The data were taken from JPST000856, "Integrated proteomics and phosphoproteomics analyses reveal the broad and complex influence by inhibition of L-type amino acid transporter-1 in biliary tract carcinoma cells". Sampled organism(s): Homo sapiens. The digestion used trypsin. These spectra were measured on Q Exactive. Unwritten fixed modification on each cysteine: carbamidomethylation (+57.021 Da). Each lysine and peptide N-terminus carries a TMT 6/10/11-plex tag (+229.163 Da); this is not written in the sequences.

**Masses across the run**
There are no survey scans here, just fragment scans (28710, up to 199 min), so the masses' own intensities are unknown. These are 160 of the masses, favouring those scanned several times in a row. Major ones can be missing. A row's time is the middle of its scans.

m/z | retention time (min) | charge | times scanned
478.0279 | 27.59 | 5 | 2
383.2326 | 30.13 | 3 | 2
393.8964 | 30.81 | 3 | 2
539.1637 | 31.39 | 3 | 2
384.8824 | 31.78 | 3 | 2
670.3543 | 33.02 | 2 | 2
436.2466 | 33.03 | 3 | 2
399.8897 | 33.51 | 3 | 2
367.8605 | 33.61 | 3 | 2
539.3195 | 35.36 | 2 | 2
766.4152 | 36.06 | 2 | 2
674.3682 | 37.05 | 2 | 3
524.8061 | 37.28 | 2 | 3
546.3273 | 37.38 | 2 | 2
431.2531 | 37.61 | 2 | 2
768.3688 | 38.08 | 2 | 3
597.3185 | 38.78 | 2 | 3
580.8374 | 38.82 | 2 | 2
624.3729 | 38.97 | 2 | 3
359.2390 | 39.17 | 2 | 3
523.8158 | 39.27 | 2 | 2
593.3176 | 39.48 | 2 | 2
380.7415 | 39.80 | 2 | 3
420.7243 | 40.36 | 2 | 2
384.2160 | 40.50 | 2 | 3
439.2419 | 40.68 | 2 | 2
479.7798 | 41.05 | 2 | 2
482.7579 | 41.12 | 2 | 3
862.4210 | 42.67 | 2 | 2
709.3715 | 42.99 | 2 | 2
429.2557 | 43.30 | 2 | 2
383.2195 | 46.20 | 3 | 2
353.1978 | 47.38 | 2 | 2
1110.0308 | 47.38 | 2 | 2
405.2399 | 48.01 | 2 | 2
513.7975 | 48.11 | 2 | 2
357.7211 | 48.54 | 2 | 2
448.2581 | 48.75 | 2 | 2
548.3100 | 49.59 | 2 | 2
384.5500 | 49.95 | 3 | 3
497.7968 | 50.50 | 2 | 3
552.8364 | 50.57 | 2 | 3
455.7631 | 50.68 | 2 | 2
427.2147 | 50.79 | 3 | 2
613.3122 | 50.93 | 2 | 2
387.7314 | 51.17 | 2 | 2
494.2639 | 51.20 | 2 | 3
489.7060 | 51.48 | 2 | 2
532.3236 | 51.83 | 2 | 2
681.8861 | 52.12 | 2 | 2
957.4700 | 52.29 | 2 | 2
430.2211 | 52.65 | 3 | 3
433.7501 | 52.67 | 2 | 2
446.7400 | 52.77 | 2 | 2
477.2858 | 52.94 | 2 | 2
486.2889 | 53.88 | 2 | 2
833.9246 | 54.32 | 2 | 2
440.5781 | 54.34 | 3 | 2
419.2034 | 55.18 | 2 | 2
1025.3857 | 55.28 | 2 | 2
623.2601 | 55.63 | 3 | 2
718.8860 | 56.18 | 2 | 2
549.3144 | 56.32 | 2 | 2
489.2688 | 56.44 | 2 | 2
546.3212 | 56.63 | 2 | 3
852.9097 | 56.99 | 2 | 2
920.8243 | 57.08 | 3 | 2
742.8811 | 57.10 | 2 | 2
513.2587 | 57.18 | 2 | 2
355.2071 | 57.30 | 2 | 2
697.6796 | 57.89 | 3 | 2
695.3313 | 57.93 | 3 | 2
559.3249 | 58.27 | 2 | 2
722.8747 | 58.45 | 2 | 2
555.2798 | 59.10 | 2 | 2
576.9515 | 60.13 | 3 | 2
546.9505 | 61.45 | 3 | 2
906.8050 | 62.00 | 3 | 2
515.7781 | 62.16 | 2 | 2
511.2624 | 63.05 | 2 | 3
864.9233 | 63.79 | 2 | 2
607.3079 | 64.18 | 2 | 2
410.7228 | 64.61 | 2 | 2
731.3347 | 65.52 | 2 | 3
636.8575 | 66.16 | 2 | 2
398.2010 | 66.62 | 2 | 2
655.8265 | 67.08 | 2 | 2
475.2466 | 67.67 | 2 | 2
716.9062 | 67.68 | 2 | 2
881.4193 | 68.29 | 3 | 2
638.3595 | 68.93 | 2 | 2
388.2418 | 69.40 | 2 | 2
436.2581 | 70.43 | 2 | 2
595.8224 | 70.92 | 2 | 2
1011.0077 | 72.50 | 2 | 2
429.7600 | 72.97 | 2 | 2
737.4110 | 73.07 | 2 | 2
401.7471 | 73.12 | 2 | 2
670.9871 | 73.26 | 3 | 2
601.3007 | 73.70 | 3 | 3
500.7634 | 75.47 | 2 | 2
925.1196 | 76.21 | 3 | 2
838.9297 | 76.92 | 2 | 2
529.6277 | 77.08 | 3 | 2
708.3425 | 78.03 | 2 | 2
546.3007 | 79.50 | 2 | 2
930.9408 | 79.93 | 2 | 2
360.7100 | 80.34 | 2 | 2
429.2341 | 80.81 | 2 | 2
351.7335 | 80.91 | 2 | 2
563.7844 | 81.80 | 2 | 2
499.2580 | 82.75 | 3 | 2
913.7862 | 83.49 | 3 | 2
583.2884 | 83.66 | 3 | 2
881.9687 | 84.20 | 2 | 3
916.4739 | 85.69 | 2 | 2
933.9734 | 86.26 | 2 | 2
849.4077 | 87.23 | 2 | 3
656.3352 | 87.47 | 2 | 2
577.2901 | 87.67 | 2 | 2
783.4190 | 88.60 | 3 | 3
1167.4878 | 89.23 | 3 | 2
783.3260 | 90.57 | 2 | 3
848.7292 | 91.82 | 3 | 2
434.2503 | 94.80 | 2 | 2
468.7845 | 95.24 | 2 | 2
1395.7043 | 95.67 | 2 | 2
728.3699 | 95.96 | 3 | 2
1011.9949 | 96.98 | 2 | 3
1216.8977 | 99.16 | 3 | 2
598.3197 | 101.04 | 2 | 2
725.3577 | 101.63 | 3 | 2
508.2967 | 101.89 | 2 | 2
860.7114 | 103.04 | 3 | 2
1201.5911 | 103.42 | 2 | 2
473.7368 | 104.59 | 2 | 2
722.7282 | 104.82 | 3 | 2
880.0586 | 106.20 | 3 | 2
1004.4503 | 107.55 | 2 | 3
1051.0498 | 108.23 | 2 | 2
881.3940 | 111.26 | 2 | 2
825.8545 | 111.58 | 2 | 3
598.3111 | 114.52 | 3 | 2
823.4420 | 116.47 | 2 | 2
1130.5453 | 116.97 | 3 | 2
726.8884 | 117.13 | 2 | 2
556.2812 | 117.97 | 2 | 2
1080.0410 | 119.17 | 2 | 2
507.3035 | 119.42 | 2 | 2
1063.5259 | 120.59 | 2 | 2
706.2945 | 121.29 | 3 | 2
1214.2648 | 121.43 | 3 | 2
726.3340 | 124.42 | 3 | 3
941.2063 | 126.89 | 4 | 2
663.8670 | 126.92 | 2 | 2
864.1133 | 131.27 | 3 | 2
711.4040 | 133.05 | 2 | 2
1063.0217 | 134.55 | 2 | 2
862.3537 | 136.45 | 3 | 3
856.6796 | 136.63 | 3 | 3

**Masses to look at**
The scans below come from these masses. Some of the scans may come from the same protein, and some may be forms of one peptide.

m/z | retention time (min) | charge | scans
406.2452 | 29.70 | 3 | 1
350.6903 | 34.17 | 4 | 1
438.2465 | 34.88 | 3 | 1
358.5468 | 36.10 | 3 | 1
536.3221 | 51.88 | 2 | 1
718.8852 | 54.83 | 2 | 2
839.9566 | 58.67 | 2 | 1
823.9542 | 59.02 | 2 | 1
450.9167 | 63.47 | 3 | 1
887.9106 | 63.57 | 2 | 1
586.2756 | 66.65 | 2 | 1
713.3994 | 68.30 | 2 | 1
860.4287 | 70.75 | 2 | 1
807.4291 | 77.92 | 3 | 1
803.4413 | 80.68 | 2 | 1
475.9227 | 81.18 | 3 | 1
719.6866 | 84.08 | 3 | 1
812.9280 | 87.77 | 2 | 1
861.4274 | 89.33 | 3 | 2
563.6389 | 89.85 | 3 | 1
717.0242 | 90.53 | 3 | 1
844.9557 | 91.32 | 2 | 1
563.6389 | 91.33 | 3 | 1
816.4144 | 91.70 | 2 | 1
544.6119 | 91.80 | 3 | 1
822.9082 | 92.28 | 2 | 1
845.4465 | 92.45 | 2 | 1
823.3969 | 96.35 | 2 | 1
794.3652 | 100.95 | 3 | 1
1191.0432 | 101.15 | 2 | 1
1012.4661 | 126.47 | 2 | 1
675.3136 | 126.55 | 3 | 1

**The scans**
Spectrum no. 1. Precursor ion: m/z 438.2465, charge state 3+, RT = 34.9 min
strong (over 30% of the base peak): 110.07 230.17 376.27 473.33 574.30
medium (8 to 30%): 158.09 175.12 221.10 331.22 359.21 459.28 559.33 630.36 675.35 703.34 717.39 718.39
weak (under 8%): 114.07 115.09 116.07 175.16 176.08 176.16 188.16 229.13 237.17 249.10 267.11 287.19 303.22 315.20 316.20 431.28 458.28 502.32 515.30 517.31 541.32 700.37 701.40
Match: TQDEHPK
Reliability: 0.99
Next best: none
What each peak is:
- y1, 376.27
- y2, 473.33
- y2^2, 237.17
- b1, 331.22
- b2, 459.28
- b3, 574.30
- b4, 703.34
- a1, 303.22
- a2, 431.28
- a4, 675.35
- EH-H2O internal, 249.10
- EH internal, 267.11
- Imm-H, 110.07
- tag ion, 230.17

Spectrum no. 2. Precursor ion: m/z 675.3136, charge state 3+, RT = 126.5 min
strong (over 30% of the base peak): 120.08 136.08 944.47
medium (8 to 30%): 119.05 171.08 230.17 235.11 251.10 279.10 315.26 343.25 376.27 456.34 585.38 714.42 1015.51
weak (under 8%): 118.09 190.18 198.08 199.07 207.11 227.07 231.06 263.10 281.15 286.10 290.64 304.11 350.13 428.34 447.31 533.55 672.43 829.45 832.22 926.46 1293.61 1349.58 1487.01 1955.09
Match: IIEEDDAYDFSTDYV
Reliability: 0.99
Next best: none
What each peak is:
- y1, 118.09
- y2, 281.15
- b1, 343.25
- b2, 456.34
- b3, 585.38
- b4, 714.42
- b5, 829.45
- b6, 944.47
- b7, 1015.51
- b9, 1293.61
- b6-H2O, 926.46
- a1, 315.26
- a2, 428.34
- AY-CO internal, 207.11
- DD internal, 231.06
- AY internal, 235.11
- YD-CO internal, 251.10
- DF internal, 263.10
- YD internal, 279.10
- STD-H2O internal, 286.10
- STD internal, 304.11
- DAY internal, 350.13
- Imm-F, 120.08
- Imm-Y, 136.08
- tag ion, 230.17

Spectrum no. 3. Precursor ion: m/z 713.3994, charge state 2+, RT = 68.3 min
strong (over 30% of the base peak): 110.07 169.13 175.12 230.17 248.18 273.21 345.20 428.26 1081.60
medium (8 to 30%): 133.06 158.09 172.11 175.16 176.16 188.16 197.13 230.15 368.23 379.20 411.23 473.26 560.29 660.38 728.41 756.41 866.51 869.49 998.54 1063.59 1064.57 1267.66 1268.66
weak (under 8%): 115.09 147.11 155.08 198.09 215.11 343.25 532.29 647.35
Match: N[Deamidated]QSPVLEPVGR
Reliability: 0.99
Next best: none
What each peak is:
- y1, 175.12
- y4, 428.26
- y8, 866.51
- y10, 1081.60
- b1, 345.20
- b2, 473.26
- b3, 560.29
- b5, 756.41
- b6, 869.49
- b7, 998.54
- y1-NH3, 158.09
- y2-NH3, 215.11
- y4-NH3, 411.23
- y10-H2O, 1063.59
- y10-NH3, 1064.57
- a3, 532.29
- a5, 728.41
- PV-CO internal, 169.13
- PV internal, 197.13
- tag ion, 230.17

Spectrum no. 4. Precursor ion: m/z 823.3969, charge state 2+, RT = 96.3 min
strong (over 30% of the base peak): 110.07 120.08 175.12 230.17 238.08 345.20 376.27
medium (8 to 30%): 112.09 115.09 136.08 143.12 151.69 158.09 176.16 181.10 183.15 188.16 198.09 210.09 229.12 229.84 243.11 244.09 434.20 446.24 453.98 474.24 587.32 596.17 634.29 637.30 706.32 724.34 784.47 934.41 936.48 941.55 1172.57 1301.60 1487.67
Match: DQ[Deamidated]YSVIFESGDR
Reliability: 0.99
Next best: none
What each peak is:
- y1, 175.12
- y4, 434.20
- y10, 1172.57
- y11, 1301.60
- b1, 345.20
- b2, 474.24
- b3, 637.30
- b4, 724.34
- b6, 936.48
- y1-NH3, 158.09
- b4-H2O, 706.32
- a2, 446.24
- Imm-R-NH3, 112.09
- Imm-F, 120.08
- Imm-Y, 136.08
- tag ion, 230.17

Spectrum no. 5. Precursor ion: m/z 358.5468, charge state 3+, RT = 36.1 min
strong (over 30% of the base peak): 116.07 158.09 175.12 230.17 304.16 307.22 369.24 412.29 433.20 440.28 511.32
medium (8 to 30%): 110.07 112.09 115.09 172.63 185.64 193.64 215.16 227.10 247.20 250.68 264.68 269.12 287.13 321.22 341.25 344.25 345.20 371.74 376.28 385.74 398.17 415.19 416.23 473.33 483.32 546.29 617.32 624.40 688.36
Match: RAALEER
Reliability: 0.85
Next best: RAAIEER (0.10)
Mass alone cannot separate the I and L versions.
What each peak is for the first candidate:
- y1, 175.12
- y2, 304.16
- y3, 433.20
- y4, 546.29
- y5, 617.32
- y6, 688.36
- b1^2, 193.64
- b3^2, 264.68
- b4^2, 321.22
- b5^2, 385.74
- y1-NH3, 158.09
- y2-NH3, 287.13
- y3-H2O, 415.19
- b2-NH3, 440.28
- b3-NH3, 511.32
- b4-NH3, 624.40
- Imm-R-NH3, 112.09
- tag ion, 230.17

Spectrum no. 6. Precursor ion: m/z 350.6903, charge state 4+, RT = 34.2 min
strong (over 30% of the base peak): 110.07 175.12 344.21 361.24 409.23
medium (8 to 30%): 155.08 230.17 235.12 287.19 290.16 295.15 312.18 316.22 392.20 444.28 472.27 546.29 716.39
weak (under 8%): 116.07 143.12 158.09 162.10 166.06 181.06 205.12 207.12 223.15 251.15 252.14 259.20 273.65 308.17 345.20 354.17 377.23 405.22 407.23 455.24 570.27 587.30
Match: GGQDPGLHPHR
Reliability: 0.99
Next best: none
What each peak is:
- y1, 175.12
- y2, 312.18
- y3, 409.23
- y3^2, 205.12
- y4, 546.29
- y4^2, 273.65
- y6, 716.39
- y7^2, 407.23
- b1, 287.19
- b2, 344.21
- b3, 472.27
- b4, 587.30
- y1-NH3, 158.09
- y2-NH3, 295.15
- y3-NH3, 392.20
- b3-NH3, 455.24
- b4-NH3, 570.27
- a1, 259.20
- a2, 316.22
- a3, 444.28
- PG internal, 155.08
- HP-CO internal, 207.12
- LH-CO internal, 223.15
- HP internal, 235.12
- LH internal, 251.15
- GLH internal, 308.17
- PGLH internal, 405.22
- Imm-H, 110.07
- tag ion, 230.17

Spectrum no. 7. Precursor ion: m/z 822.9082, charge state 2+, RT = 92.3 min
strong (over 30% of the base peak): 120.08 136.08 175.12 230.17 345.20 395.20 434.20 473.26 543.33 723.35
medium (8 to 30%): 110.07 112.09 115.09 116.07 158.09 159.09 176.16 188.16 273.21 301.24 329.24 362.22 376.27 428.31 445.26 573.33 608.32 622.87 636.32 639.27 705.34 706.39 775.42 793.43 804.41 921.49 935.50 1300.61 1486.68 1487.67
Compared with scan 4, this peptide measures about 0.98 Da lighter. Shared peaks include that scan's b1, y1 and y4. Moved by the same mass: that scan's b2 to 473.26, b3 to 636.32, b4 to 723.35, b6 to 935.50, y11 to 1300.61.
Match: DQYSVIFESGDR
Reliability: 0.99
Next best: none
What each peak is:
- y1, 175.12
- y4, 434.20
- y11, 1300.61
- b1, 345.20
- b2, 473.26
- b3, 636.32
- b4, 723.35
- b6, 935.50
- y1-NH3, 158.09
- b4-H2O, 705.34
- b5-H2O, 804.41
- a2, 445.26
- a3, 608.32
- Imm-R-NH3, 112.09
- Imm-F, 120.08
- Imm-Y, 136.08
- tag ion, 230.17

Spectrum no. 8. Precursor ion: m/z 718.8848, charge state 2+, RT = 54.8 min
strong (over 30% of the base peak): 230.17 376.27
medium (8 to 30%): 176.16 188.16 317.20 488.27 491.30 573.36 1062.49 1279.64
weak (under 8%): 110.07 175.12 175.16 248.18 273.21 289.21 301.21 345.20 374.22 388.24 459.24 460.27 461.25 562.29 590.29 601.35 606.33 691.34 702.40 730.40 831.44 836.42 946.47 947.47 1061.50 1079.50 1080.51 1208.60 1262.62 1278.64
Match: SGNLTEDDK
Reliability: 0.99
Next best: none
What each peak is:
- y1, 376.27
- y2, 491.30
- y3, 606.33
- y5, 836.42
- b1, 317.20
- b2, 374.22
- b3, 488.27
- b4, 601.35
- b5, 702.40
- b6, 831.44
- b7, 946.47
- b8, 1061.50
- a1, 289.21
- a3, 460.27
- a4, 573.36
- tag ion, 230.17
- b7 isotope, 947.47

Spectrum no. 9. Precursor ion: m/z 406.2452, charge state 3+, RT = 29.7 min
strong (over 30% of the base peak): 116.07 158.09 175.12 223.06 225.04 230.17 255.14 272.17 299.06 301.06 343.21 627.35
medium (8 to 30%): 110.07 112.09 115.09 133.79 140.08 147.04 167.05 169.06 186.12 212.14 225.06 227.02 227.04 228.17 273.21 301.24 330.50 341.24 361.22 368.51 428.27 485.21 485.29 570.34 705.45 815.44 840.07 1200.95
Match: no peptide assigned

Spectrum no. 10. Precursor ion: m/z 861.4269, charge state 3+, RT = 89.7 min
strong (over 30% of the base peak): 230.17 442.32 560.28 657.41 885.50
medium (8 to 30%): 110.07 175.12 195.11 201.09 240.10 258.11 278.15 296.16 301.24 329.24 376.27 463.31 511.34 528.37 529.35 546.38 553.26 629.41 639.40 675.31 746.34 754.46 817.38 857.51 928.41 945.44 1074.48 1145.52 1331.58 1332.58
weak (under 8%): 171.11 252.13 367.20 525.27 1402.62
Match: VLSQPMPPTAGEAEQAADQQER
Reliability: 0.99
Next best: none
What each peak is:
- y1, 175.12
- y4, 560.28
- y5, 675.31
- y6, 746.34
- y7, 817.38
- y8, 945.44
- y9, 1074.48
- y10, 1145.52
- y12, 1331.58
- y13, 1402.62
- b1, 329.24
- b2, 442.32
- b3, 529.35
- b4, 657.41
- b5, 754.46
- b6, 885.50
- y8-NH3, 928.41
- b3-H2O, 511.34
- b4-H2O, 639.40
- a1, 301.24
- a4, 629.41
- a6, 857.51
- PP internal, 195.11
- EA internal, 201.09
- EQ-H2O internal, 240.10
- EQ internal, 258.11
- PPT-H2O internal, 278.15
- PPT internal, 296.16
- PPTA internal, 367.20
- PPTAGE internal, 553.26
- tag ion, 230.17
- y12 isotope, 1332.58

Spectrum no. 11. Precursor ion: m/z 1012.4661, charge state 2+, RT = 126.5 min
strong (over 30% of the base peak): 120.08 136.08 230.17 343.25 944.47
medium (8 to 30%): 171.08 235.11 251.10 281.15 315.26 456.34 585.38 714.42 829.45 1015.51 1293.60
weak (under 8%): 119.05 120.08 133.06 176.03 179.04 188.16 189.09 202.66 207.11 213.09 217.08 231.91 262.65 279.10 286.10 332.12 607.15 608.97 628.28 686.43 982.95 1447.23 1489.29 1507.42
The same neutral mass as scan 2, in a different charge state and at about the same time. Recurring here: scan 2's b2, b3, b4, b5, b6, b7, b9 and y2.
Match: IIEEDDAYDFSTDYV
Reliability: 0.99
Next best: none
What each peak is:
- y2, 281.15
- b1, 343.25
- b2, 456.34
- b3, 585.38
- b4, 714.42
- b5, 829.45
- b6, 944.47
- b7, 1015.51
- b9, 1293.60
- a1, 315.26
- a4, 686.43
- ST-H2O internal, 171.08
- ST internal, 189.09
- AY-CO internal, 207.11
- TD internal, 217.08
- AY internal, 235.11
- YD-CO internal, 251.10
- YD internal, 279.10
- Imm-F, 120.08
- Imm-Y, 136.08
- tag ion, 230.17

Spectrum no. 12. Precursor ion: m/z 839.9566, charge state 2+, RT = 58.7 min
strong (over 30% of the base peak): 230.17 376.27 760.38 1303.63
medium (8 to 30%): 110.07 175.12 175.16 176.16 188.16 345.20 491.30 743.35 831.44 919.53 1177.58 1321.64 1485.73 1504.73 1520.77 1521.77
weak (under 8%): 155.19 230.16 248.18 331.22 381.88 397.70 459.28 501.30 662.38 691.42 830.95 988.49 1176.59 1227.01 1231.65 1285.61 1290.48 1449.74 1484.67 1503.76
Match: DRGSDVESLDK
Reliability: 0.99
Next best: none
What each peak is:
- y1, 376.27
- y2, 491.30
- y4, 691.42
- y6, 919.53
- b1, 345.20
- b2, 501.30
- b5, 760.38
- b7, 988.49
- b10, 1303.63
- b5-NH3, 743.35
- b10-H2O, 1285.61
- parent-H2O^2, 830.95
- parent-NH3^2, 831.44
- tag ion, 230.17

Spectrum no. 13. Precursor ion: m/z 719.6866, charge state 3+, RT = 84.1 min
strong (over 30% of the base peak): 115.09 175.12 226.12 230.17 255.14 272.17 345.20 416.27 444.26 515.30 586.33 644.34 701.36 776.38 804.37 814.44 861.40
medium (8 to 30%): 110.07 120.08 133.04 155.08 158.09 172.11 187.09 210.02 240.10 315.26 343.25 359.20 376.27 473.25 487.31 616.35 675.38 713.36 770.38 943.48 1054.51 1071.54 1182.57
Match: DVAECGPQQELDLNSPR
Reliability: 0.99
Next best: none
What each peak is:
- y1, 175.12
- y2, 272.17
- y3, 359.20
- y4, 473.25
- y5, 586.33
- y6, 701.36
- y7, 814.44
- y8, 943.48
- y9, 1071.54
- b1, 345.20
- b2, 444.26
- b3, 515.30
- b4, 644.34
- b5, 804.37
- b6, 861.40
- y1-NH3, 158.09
- y2-NH3, 255.14
- y9-NH3, 1054.51
- y10-NH3, 1182.57
- a2, 416.27
- a3, 487.31
- a4, 616.35
- a5, 776.38
- GP internal, 155.08
- PQ internal, 226.12
- Imm-C(cam), 133.04
- tag ion, 230.17

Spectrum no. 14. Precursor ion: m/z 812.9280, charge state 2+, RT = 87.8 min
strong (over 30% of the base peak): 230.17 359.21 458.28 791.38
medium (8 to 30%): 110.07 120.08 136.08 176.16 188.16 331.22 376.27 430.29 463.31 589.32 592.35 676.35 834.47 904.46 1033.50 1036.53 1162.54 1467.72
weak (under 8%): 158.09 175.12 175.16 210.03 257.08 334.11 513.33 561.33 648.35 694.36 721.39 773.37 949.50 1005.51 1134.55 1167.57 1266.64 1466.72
Match: EVMSDLEESK
Reliability: 0.99
Next best: none
What each peak is:
- y1, 376.27
- y2, 463.31
- y3, 592.35
- y4, 721.39
- y5, 834.47
- y6, 949.50
- y7, 1036.53
- y8, 1167.57
- y9, 1266.64
- b1, 359.21
- b2, 458.28
- b3, 589.32
- b4, 676.35
- b5, 791.38
- b6, 904.46
- b7, 1033.50
- b8, 1162.54
- b5-H2O, 773.37
- a1, 331.22
- a2, 430.29
- a3, 561.33
- a4, 648.35
- a7, 1005.51
- a8, 1134.55
- MSD internal, 334.11
- tag ion, 230.17

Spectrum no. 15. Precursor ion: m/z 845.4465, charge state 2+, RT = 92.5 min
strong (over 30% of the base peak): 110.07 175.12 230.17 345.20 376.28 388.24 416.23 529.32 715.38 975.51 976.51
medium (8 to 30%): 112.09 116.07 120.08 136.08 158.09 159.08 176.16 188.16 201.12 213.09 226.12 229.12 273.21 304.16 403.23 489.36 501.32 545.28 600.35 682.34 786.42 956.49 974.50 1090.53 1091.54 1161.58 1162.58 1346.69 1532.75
Match: N[Deamidated]AIAN[Deamidated]ASTLAEVER
Reliability: 0.99
Next best: none
What each peak is:
- y1, 175.12
- y2, 304.16
- y3, 403.23
- y9, 975.51
- y10, 1090.53
- b1, 345.20
- b2, 416.23
- b3, 529.32
- b4, 600.35
- b5, 715.38
- b6, 786.42
- b8, 974.50
- y1-NH3, 158.09
- b8-H2O, 956.49
- a2, 388.24
- a3, 501.32
- AS internal, 159.08
- EV-CO internal, 201.12
- EV internal, 229.12
- Imm-R-NH3, 112.09
- tag ion, 230.17

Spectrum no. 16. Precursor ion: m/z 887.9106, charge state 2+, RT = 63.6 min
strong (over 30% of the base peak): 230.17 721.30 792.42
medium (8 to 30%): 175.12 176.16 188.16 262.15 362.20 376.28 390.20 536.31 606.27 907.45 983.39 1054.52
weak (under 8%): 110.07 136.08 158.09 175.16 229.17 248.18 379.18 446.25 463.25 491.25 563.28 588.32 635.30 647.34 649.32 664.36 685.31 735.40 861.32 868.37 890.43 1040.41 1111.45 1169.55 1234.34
Match: CTDDFN[Deamidated]GAQCK
Reliability: 0.99
Next best: none
What each peak is:
- y1, 376.28
- y2, 536.31
- y3, 664.36
- y4, 735.40
- y5, 792.42
- y6, 907.45
- y7, 1054.52
- y8, 1169.55
- b1, 390.20
- b2, 491.25
- b3, 606.27
- b4, 721.30
- b5, 868.37
- b6, 983.39
- b7, 1040.41
- b8, 1111.45
- y3-NH3, 647.34
- y6-NH3, 890.43
- a1, 362.20
- a2, 463.25
- tag ion, 230.17

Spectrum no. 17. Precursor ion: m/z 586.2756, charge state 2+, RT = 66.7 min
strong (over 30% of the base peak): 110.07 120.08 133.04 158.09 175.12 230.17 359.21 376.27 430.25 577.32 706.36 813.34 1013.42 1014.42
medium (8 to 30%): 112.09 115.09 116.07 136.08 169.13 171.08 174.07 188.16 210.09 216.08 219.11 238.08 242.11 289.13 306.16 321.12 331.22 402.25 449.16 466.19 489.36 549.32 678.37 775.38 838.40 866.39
Match: EAFECMR
Reliability: 0.99
Next best: none
What each peak is:
- y1, 175.12
- y2, 306.16
- y3, 466.19
- y6, 813.34
- b1, 359.21
- b2, 430.25
- b3, 577.32
- b4, 706.36
- b5, 866.39
- y1-NH3, 158.09
- y2-NH3, 289.13
- y3-NH3, 449.16
- a1, 331.22
- a2, 402.25
- a3, 549.32
- a4, 678.37
- a5, 838.40
- AF internal, 219.11
- Imm-R-NH3, 112.09
- Imm-F, 120.08
- Imm-C(cam), 133.04
- tag ion, 230.17

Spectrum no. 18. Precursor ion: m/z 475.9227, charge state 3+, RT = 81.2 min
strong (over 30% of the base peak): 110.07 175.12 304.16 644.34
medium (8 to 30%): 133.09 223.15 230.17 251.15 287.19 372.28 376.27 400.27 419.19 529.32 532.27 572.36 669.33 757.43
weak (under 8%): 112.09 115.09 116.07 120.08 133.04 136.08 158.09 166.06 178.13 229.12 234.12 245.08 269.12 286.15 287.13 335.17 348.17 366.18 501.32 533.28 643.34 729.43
Match: GLEDLHLDER
Reliability: 0.99
Next best: none
What each peak is:
- y1, 175.12
- y2, 304.16
- y3, 419.19
- y4, 532.27
- y5, 669.33
- y5^2, 335.17
- b1, 287.19
- b2, 400.27
- b3, 529.32
- b4, 644.34
- b5, 757.43
- y1-NH3, 158.09
- y2-H2O, 286.15
- y2-NH3, 287.13
- a2, 372.28
- a3, 501.32
- a5, 729.43
- LH-CO internal, 223.15
- DL internal, 229.12
- ED internal, 245.08
- LH internal, 251.15
- DLH internal, 366.18
- Imm-H, 110.07
- Imm-R-NH3, 112.09
- tag ion, 230.17

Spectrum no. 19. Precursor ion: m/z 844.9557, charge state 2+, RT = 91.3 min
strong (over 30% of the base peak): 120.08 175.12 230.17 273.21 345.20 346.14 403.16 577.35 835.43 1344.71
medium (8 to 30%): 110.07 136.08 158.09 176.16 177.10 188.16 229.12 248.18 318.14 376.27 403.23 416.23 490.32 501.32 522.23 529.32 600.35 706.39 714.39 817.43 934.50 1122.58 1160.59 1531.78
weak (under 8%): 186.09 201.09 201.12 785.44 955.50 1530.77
Against scan 15, the neutral mass is about 0.98 Da lighter. Shared peaks include scan 15's b1, b2, b3, b4, y1 and y3. Moved by the same mass: that scan's b5 to 714.39, b6 to 785.44.
Match: N[Deamidated]AIANASTLAEVER
Reliability: 0.99
Next best: none
What each peak is:
- y1, 175.12
- y3, 403.23
- y11, 1160.59
- y13, 1344.71
- b1, 345.20
- b2, 416.23
- b3, 529.32
- b4, 600.35
- b5, 714.39
- b6, 785.44
- y1-NH3, 158.09
- b8-H2O, 955.50
- a3, 501.32
- tag ion, 230.17

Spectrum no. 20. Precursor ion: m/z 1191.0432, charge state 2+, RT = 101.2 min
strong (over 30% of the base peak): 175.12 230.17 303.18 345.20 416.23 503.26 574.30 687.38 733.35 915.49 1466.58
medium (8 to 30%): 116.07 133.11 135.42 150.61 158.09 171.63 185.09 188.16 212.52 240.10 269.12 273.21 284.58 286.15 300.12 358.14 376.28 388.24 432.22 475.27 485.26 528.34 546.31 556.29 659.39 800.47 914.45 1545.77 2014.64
Match: DASALLDPMECTDTAEEQR
Reliability: 0.99
Next best: none
What each peak is:
- y1, 175.12
- y2, 303.18
- y3, 432.22
- y6, 733.35
- y12, 1466.58
- b1, 345.20
- b2, 416.23
- b3, 503.26
- b4, 574.30
- b5, 687.38
- b6, 800.47
- b7, 915.49
- y1-NH3, 158.09
- y2-NH3, 286.15
- b3-H2O, 485.26
- b4-H2O, 556.29
- a2, 388.24
- a3, 475.27
- a4, 546.31
- a5, 659.39
- PME internal, 358.14
- tag ion, 230.17

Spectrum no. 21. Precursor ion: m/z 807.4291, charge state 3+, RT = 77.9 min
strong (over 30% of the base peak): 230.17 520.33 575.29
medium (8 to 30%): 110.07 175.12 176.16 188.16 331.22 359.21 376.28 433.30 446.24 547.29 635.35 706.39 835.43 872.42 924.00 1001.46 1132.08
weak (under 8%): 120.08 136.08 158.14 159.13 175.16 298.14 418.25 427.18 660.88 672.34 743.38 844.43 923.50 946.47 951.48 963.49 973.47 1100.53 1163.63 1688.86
Match: ESEPAEEVKQEADSGK
Reliability: 0.99
Next best: none
What each peak is:
- y1, 376.28
- y2, 433.30
- y3, 520.33
- y4, 635.35
- y5, 706.39
- y6, 835.43
- y7, 963.49
- y8^2, 660.88
- y13^2, 923.50
- b1, 359.21
- b2, 446.24
- b3, 575.29
- b4, 672.34
- b5, 743.38
- b6, 872.42
- b7, 1001.46
- b8, 1100.53
- y7-NH3, 946.47
- a1, 331.22
- a2, 418.25
- a3, 547.29
- a6, 844.43
- a7, 973.47
- EPA internal, 298.14
- EPAE internal, 427.18
- tag ion, 230.17
- y13^2 isotope, 924.00

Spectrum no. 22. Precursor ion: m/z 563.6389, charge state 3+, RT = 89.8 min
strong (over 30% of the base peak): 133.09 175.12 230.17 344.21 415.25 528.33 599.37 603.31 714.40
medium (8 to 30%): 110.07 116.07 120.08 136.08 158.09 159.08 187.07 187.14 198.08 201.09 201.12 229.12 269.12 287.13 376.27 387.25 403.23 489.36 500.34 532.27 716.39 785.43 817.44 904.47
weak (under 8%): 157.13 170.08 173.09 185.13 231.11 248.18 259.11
Same neutral mass as scan 19, in a different charge state. A modification may sit on another residue here, which would move the fragments between the two sites. Recurring here: that scan's b5, b6, y1 and y3.
Match: NAIAN[Deamidated]ASTLAEVER
Reliability: 0.99
Next best: none
What each peak is:
- y1, 175.12
- y3, 403.23
- y4, 532.27
- y5, 603.31
- y6, 716.39
- y7, 817.44
- y8, 904.47
- b1, 344.21
- b2, 415.25
- b3, 528.33
- b4, 599.37
- b5, 714.40
- b6, 785.43
- y1-NH3, 158.09
- y2-NH3, 287.13
- a2, 387.25
- a3, 500.34
- AI-CO internal, 157.13
- AS internal, 159.08
- AE-CO internal, 173.09
- AI internal, 185.13
- AN[Deamidated] internal, 187.07
- AE internal, 201.09
- EV-CO internal, 201.12
- EV internal, 229.12
- tag ion, 230.17

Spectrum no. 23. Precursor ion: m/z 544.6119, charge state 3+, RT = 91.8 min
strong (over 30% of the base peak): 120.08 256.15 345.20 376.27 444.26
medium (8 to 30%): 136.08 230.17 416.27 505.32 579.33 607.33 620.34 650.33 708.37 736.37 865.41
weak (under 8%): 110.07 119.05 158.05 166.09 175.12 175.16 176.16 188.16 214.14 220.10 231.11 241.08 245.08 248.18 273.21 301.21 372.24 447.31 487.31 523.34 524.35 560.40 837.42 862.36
Match: DVYEEFDEK
Reliability: 0.99
Next best: none
What each peak is:
- y1, 376.27
- y2, 505.32
- y3, 620.34
- b1, 345.20
- b2, 444.26
- b3, 607.33
- b4, 736.37
- b5, 865.41
- y2-H2O, 487.31
- a2, 416.27
- a3, 579.33
- a4, 708.37
- a5, 837.42
- DE internal, 245.08
- Imm-F, 120.08
- Imm-Y, 136.08
- tag ion, 230.17

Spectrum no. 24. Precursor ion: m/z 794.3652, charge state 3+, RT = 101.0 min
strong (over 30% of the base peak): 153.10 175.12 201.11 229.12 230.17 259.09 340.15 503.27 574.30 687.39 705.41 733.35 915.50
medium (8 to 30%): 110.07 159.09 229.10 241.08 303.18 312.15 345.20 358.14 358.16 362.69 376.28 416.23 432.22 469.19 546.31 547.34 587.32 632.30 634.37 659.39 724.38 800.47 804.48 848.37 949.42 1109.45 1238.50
The same neutral mass as scan 20, in a different charge state and at about the same time. Shared peaks include scan 20's b4, b5, b6, b7, y1, y2, y3 and y6.
Match: DASALLDPMECTDTAEEQR
Reliability: 0.99
Next best: none
What each peak is:
- y1, 175.12
- y2, 303.18
- y3, 432.22
- y5, 632.30
- y6, 733.35
- y7, 848.37
- y8, 949.42
- y9, 1109.45
- y10, 1238.50
- b1, 345.20
- b2, 416.23
- b3, 503.27
- b4, 574.30
- b5, 687.39
- b6, 800.47
- b7, 915.50
- a4, 546.31
- a5, 659.39
- PM-CO internal, 201.11
- PM internal, 229.10
- LD internal, 229.12
- EE-H2O internal, 241.08
- EE internal, 259.09
- PME internal, 358.14
- tag ion, 230.17

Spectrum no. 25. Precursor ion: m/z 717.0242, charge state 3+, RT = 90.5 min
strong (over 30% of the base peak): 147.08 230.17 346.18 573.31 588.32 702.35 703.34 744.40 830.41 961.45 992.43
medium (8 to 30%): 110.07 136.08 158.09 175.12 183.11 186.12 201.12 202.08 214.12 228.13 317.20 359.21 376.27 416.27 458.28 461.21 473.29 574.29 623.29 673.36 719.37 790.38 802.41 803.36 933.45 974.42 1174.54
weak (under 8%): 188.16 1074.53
Match: SVGDN[Deamidated]SSDLSNVAVIDGNR
Reliability: 0.98
Next best: none
What each peak is:
- y1, 175.12
- y3, 346.18
- y4, 461.21
- y5, 574.29
- y6, 673.36
- y7, 744.40
- b1, 317.20
- b2, 416.27
- b3, 473.29
- b4, 588.32
- b5, 703.34
- b6, 790.38
- b8, 992.43
- y1-NH3, 158.09
- b8-H2O, 974.42
- b10-H2O, 1174.54
- LS-H2O internal, 183.11
- NV-CO internal, 186.12
- LS internal, 201.12
- SN internal, 202.08
- NV internal, 214.12
- tag ion, 230.17

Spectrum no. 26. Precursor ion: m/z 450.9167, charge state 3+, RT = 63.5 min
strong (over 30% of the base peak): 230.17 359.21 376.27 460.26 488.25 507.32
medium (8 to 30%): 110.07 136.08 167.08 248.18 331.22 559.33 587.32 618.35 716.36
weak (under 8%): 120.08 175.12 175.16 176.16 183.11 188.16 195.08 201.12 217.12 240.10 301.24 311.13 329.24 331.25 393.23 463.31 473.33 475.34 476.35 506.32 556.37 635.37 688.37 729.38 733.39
Match: EEVEQMK
Reliability: 0.99
Next best: none
What each peak is:
- y1, 376.27
- y2, 507.32
- y3, 635.37
- b1, 359.21
- b2, 488.25
- b3, 587.32
- b4, 716.36
- y3-NH3, 618.35
- a1, 331.22
- a2, 460.26
- a3, 559.33
- a4, 688.37
- tag ion, 230.17

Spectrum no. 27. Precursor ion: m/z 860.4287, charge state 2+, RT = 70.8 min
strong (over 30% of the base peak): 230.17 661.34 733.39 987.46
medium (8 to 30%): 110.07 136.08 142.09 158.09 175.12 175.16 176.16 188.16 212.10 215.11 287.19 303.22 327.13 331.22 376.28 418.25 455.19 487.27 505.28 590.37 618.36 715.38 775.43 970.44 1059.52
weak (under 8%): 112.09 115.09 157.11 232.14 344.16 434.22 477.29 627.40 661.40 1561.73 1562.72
Match: TSSLDPNDQVAMGR
Reliability: 0.99
Next best: none
What each peak is:
- y1, 175.12
- y2, 232.14
- y4, 434.22
- y6, 661.34
- y9, 987.46
- b1, 331.22
- b2, 418.25
- b3, 505.28
- b4, 618.36
- b5, 733.39
- b8, 1059.52
- y1-H2O, 157.11
- y1-NH3, 158.09
- y2-NH3, 215.11
- y9-NH3, 970.44
- b3-H2O, 487.27
- b5-H2O, 715.38
- a1, 303.22
- a3, 477.29
- a4, 590.37
- PN internal, 212.10
- DPN internal, 327.13
- PNDQ internal, 455.19
- Imm-R-NH3, 112.09
- tag ion, 230.17

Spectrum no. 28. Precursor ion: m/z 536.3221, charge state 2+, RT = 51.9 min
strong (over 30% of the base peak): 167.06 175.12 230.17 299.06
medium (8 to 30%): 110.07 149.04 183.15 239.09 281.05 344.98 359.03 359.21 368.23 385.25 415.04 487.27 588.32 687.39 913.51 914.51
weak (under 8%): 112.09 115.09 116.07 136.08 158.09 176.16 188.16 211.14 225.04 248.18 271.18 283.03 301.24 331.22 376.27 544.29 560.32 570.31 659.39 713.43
Match: EQTVPIR
Reliability: 0.95
Next best: none
What each peak is:
- y1, 175.12
- y3, 385.25
- y6, 713.43
- b1, 359.21
- b2, 487.27
- b3, 588.32
- b4, 687.39
- y1-NH3, 158.09
- y2-NH3, 271.18
- y3-NH3, 368.23
- b3-H2O, 570.31
- a1, 331.22
- a3, 560.32
- a4, 659.39
- Imm-R-NH3, 112.09
- tag ion, 230.17

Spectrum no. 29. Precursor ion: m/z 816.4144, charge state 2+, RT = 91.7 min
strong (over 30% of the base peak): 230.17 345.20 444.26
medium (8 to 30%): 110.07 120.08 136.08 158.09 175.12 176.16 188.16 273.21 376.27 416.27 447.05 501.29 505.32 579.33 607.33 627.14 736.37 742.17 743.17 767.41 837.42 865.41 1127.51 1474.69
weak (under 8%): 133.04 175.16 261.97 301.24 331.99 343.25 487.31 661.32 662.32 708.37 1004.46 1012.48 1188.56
Same neutral mass as scan 23, in a different charge state and at about the same time. The peaks in common include that scan's b1, b2, b3, b4, b5, y1 and y2.
Match: DVYEEFDEK
Reliability: 0.99
Next best: none
What each peak is:
- y1, 376.27
- y2, 505.32
- y4, 767.41
- y7, 1188.56
- b1, 345.20
- b2, 444.26
- b3, 607.33
- b4, 736.37
- b5, 865.41
- b6, 1012.48
- b7, 1127.51
- y2-H2O, 487.31
- a2, 416.27
- a3, 579.33
- a4, 708.37
- a5, 837.42
- Imm-F, 120.08
- Imm-Y, 136.08
- tag ion, 230.17

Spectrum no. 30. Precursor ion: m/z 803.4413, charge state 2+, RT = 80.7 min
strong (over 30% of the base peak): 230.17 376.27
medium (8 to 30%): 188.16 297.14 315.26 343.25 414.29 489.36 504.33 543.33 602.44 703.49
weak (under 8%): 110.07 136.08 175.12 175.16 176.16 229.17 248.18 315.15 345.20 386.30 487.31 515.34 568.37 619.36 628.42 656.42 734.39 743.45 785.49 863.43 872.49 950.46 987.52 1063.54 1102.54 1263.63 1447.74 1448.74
Match: IAELSEDDQK
Reliability: 0.99
Next best: none
What each peak is:
- y1, 376.27
- y2, 504.33
- y3, 619.36
- y4, 734.39
- y5, 863.43
- y6, 950.46
- y7, 1063.54
- y9, 1263.63
- b1, 343.25
- b2, 414.29
- b3, 543.33
- b4, 656.42
- b5, 743.45
- b6, 872.49
- b7, 987.52
- b8, 1102.54
- y2-NH3, 487.31
- a1, 315.26
- a2, 386.30
- a3, 515.34
- a4, 628.42
- tag ion, 230.17

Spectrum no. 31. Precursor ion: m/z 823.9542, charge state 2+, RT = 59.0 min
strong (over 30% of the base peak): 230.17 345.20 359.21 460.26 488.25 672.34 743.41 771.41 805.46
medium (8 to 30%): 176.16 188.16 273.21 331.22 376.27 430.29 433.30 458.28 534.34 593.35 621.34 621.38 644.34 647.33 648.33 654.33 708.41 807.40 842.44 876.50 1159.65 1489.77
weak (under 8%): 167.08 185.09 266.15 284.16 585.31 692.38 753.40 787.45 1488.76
Match: EEPSVAPSSTGK
Reliability: 0.99
Next best: none
What each peak is:
- y1, 376.27
- y2, 433.30
- y3, 534.34
- y4, 621.38
- y5, 708.41
- y6, 805.46
- y7, 876.50
- y10, 1159.65
- b1, 359.21
- b2, 488.25
- b3, 585.31
- b4, 672.34
- b5, 771.41
- b6, 842.44
- y6-H2O, 787.45
- b4-H2O, 654.33
- b5-H2O, 753.40
- a1, 331.22
- a2, 460.26
- a4, 644.34
- a5, 743.41
- PS-H2O internal, 167.08
- PS internal, 185.09
- PSV-H2O internal, 266.15
- PSV internal, 284.16
- tag ion, 230.17

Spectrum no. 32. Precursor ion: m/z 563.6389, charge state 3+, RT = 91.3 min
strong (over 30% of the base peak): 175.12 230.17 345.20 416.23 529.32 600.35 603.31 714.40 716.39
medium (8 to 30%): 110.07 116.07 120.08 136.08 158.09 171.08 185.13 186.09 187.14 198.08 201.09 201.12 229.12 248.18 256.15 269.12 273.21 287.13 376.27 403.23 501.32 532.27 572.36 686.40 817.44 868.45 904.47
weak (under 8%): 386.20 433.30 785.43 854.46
The same precursor as scan 22. A modification may sit on another residue here, which would move the fragments between the two sites. Recurring here: that scan's b6, y1, y3, y4, y5, y6, y7 and y8.
Match: N[Deamidated]AIANASTLAEVER
Reliability: 0.99
Next best: none
What each peak is:
- y1, 175.12
- y3, 403.23
- y4, 532.27
- y5, 603.31
- y6, 716.39
- y7, 817.44
- y8, 904.47
- b1, 345.20
- b2, 416.23
- b3, 529.32
- b4, 600.35
- b5, 714.40
- b6, 785.43
- y1-NH3, 158.09
- y2-NH3, 287.13
- y3-NH3, 386.20
- b7-H2O, 854.46
- a3, 501.32
- a4, 572.36
- a5, 686.40
- AI internal, 185.13
- AN internal, 186.09
- AE internal, 201.09
- EV-CO internal, 201.12
- EV internal, 229.12
- tag ion, 230.17

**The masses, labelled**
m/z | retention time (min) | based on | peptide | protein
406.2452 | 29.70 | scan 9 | unknown | -
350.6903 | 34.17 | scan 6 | GGQDPGLHPHR | PEG10
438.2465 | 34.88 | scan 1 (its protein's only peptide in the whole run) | TQDEHPK | ASH2L (rests on one peptide)
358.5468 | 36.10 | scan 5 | RAALEER | MAP7D1 (or a close relative)
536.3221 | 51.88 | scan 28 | EQTVPIR | SMG1
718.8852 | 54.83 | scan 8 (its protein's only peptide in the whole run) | SGNLTEDDK | PLS3 (rests on one peptide)
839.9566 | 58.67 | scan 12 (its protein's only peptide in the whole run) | DRGSDVESLDK | YME1L1 (rests on one peptide)
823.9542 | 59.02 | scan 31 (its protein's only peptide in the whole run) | EEPSVAPSSTGK | NDUFAF2 (rests on one peptide)
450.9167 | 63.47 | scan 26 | EEVEQMK | HSPBP1
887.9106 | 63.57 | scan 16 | CTDDFN[Deamidated]GAQCK | PSMC3
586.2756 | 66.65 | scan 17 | EAFECMR | ELP1
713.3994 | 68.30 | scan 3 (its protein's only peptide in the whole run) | N[Deamidated]QSPVLEPVGR | RPS6KA3 (rests on one peptide)
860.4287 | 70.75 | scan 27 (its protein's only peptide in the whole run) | TSSLDPNDQVAMGR | AATF (rests on one peptide)
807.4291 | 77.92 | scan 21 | ESEPAEEVKQEADSGK | POLA1
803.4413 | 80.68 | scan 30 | IAELSEDDQK | GTPBP4
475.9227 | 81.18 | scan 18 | GLEDLHLDER | SMG1
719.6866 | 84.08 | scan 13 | DVAECGPQQELDLNSPR | MCMBP
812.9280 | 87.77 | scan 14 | EVMSDLEESK | AMPD2
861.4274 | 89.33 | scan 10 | VLSQPMPPTAGEAEQAADQQER | HSPBP1
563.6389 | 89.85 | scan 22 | NAIAN[Deamidated]ASTLAEVER | SNRPA1
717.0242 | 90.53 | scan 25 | SVGDN[Deamidated]SSDLSNVAVIDGNR | ELP1
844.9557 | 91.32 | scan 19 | N[Deamidated]AIANASTLAEVER | SNRPA1
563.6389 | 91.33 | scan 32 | N[Deamidated]AIANASTLAEVER | SNRPA1
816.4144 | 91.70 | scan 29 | DVYEEFDEK | POLA1
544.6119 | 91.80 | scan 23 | DVYEEFDEK | POLA1
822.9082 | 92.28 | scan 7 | DQYSVIFESGDR | EIF3B
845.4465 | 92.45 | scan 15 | N[Deamidated]AIAN[Deamidated]ASTLAEVER | SNRPA1
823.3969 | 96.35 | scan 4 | DQ[Deamidated]YSVIFESGDR | EIF3B
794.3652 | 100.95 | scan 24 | DASALLDPMECTDTAEEQR | MCMBP
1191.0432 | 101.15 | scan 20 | DASALLDPMECTDTAEEQR | MCMBP
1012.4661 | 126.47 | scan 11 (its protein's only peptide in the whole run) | IIEEDDAYDFSTDYV | GNL3 (rests on one peptide)
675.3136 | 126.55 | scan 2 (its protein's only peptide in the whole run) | IIEEDDAYDFSTDYV | GNL3 (rests on one peptide)

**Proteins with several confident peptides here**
- Scans 10 and 26: 2 peptides of Hsp70-binding protein 1 (HSPBP1, Q9NZL4). These scans cover residues 88-94 and 99-120 of its 359 residues.
- Scans 13, 20 and 24: 2 peptides of Mini-chromosome maintenance complex-binding protein (MCMBP, Q9BTE3). These scans cover residues 104-120 and 277-295 of its 642 residues.
- Scans 17 and 25: 2 peptides of Elongator complex protein 1 (ELP1, O95163). These scans cover residues 380-398 and 740-746 of its 1332 residues.
- Scans 18 and 28: 2 peptides of Serine/threonine-protein kinase SMG1 (SMG1, Q96Q15). These scans cover residues 1412-1418 and 2156-2165 of its 3661 residues.
- Scans 21, 23 and 29: 2 peptides of DNA polymerase alpha catalytic subunit (POLA1, P09884). These scans cover residues 276-291 and 412-420 of its 1462 residues.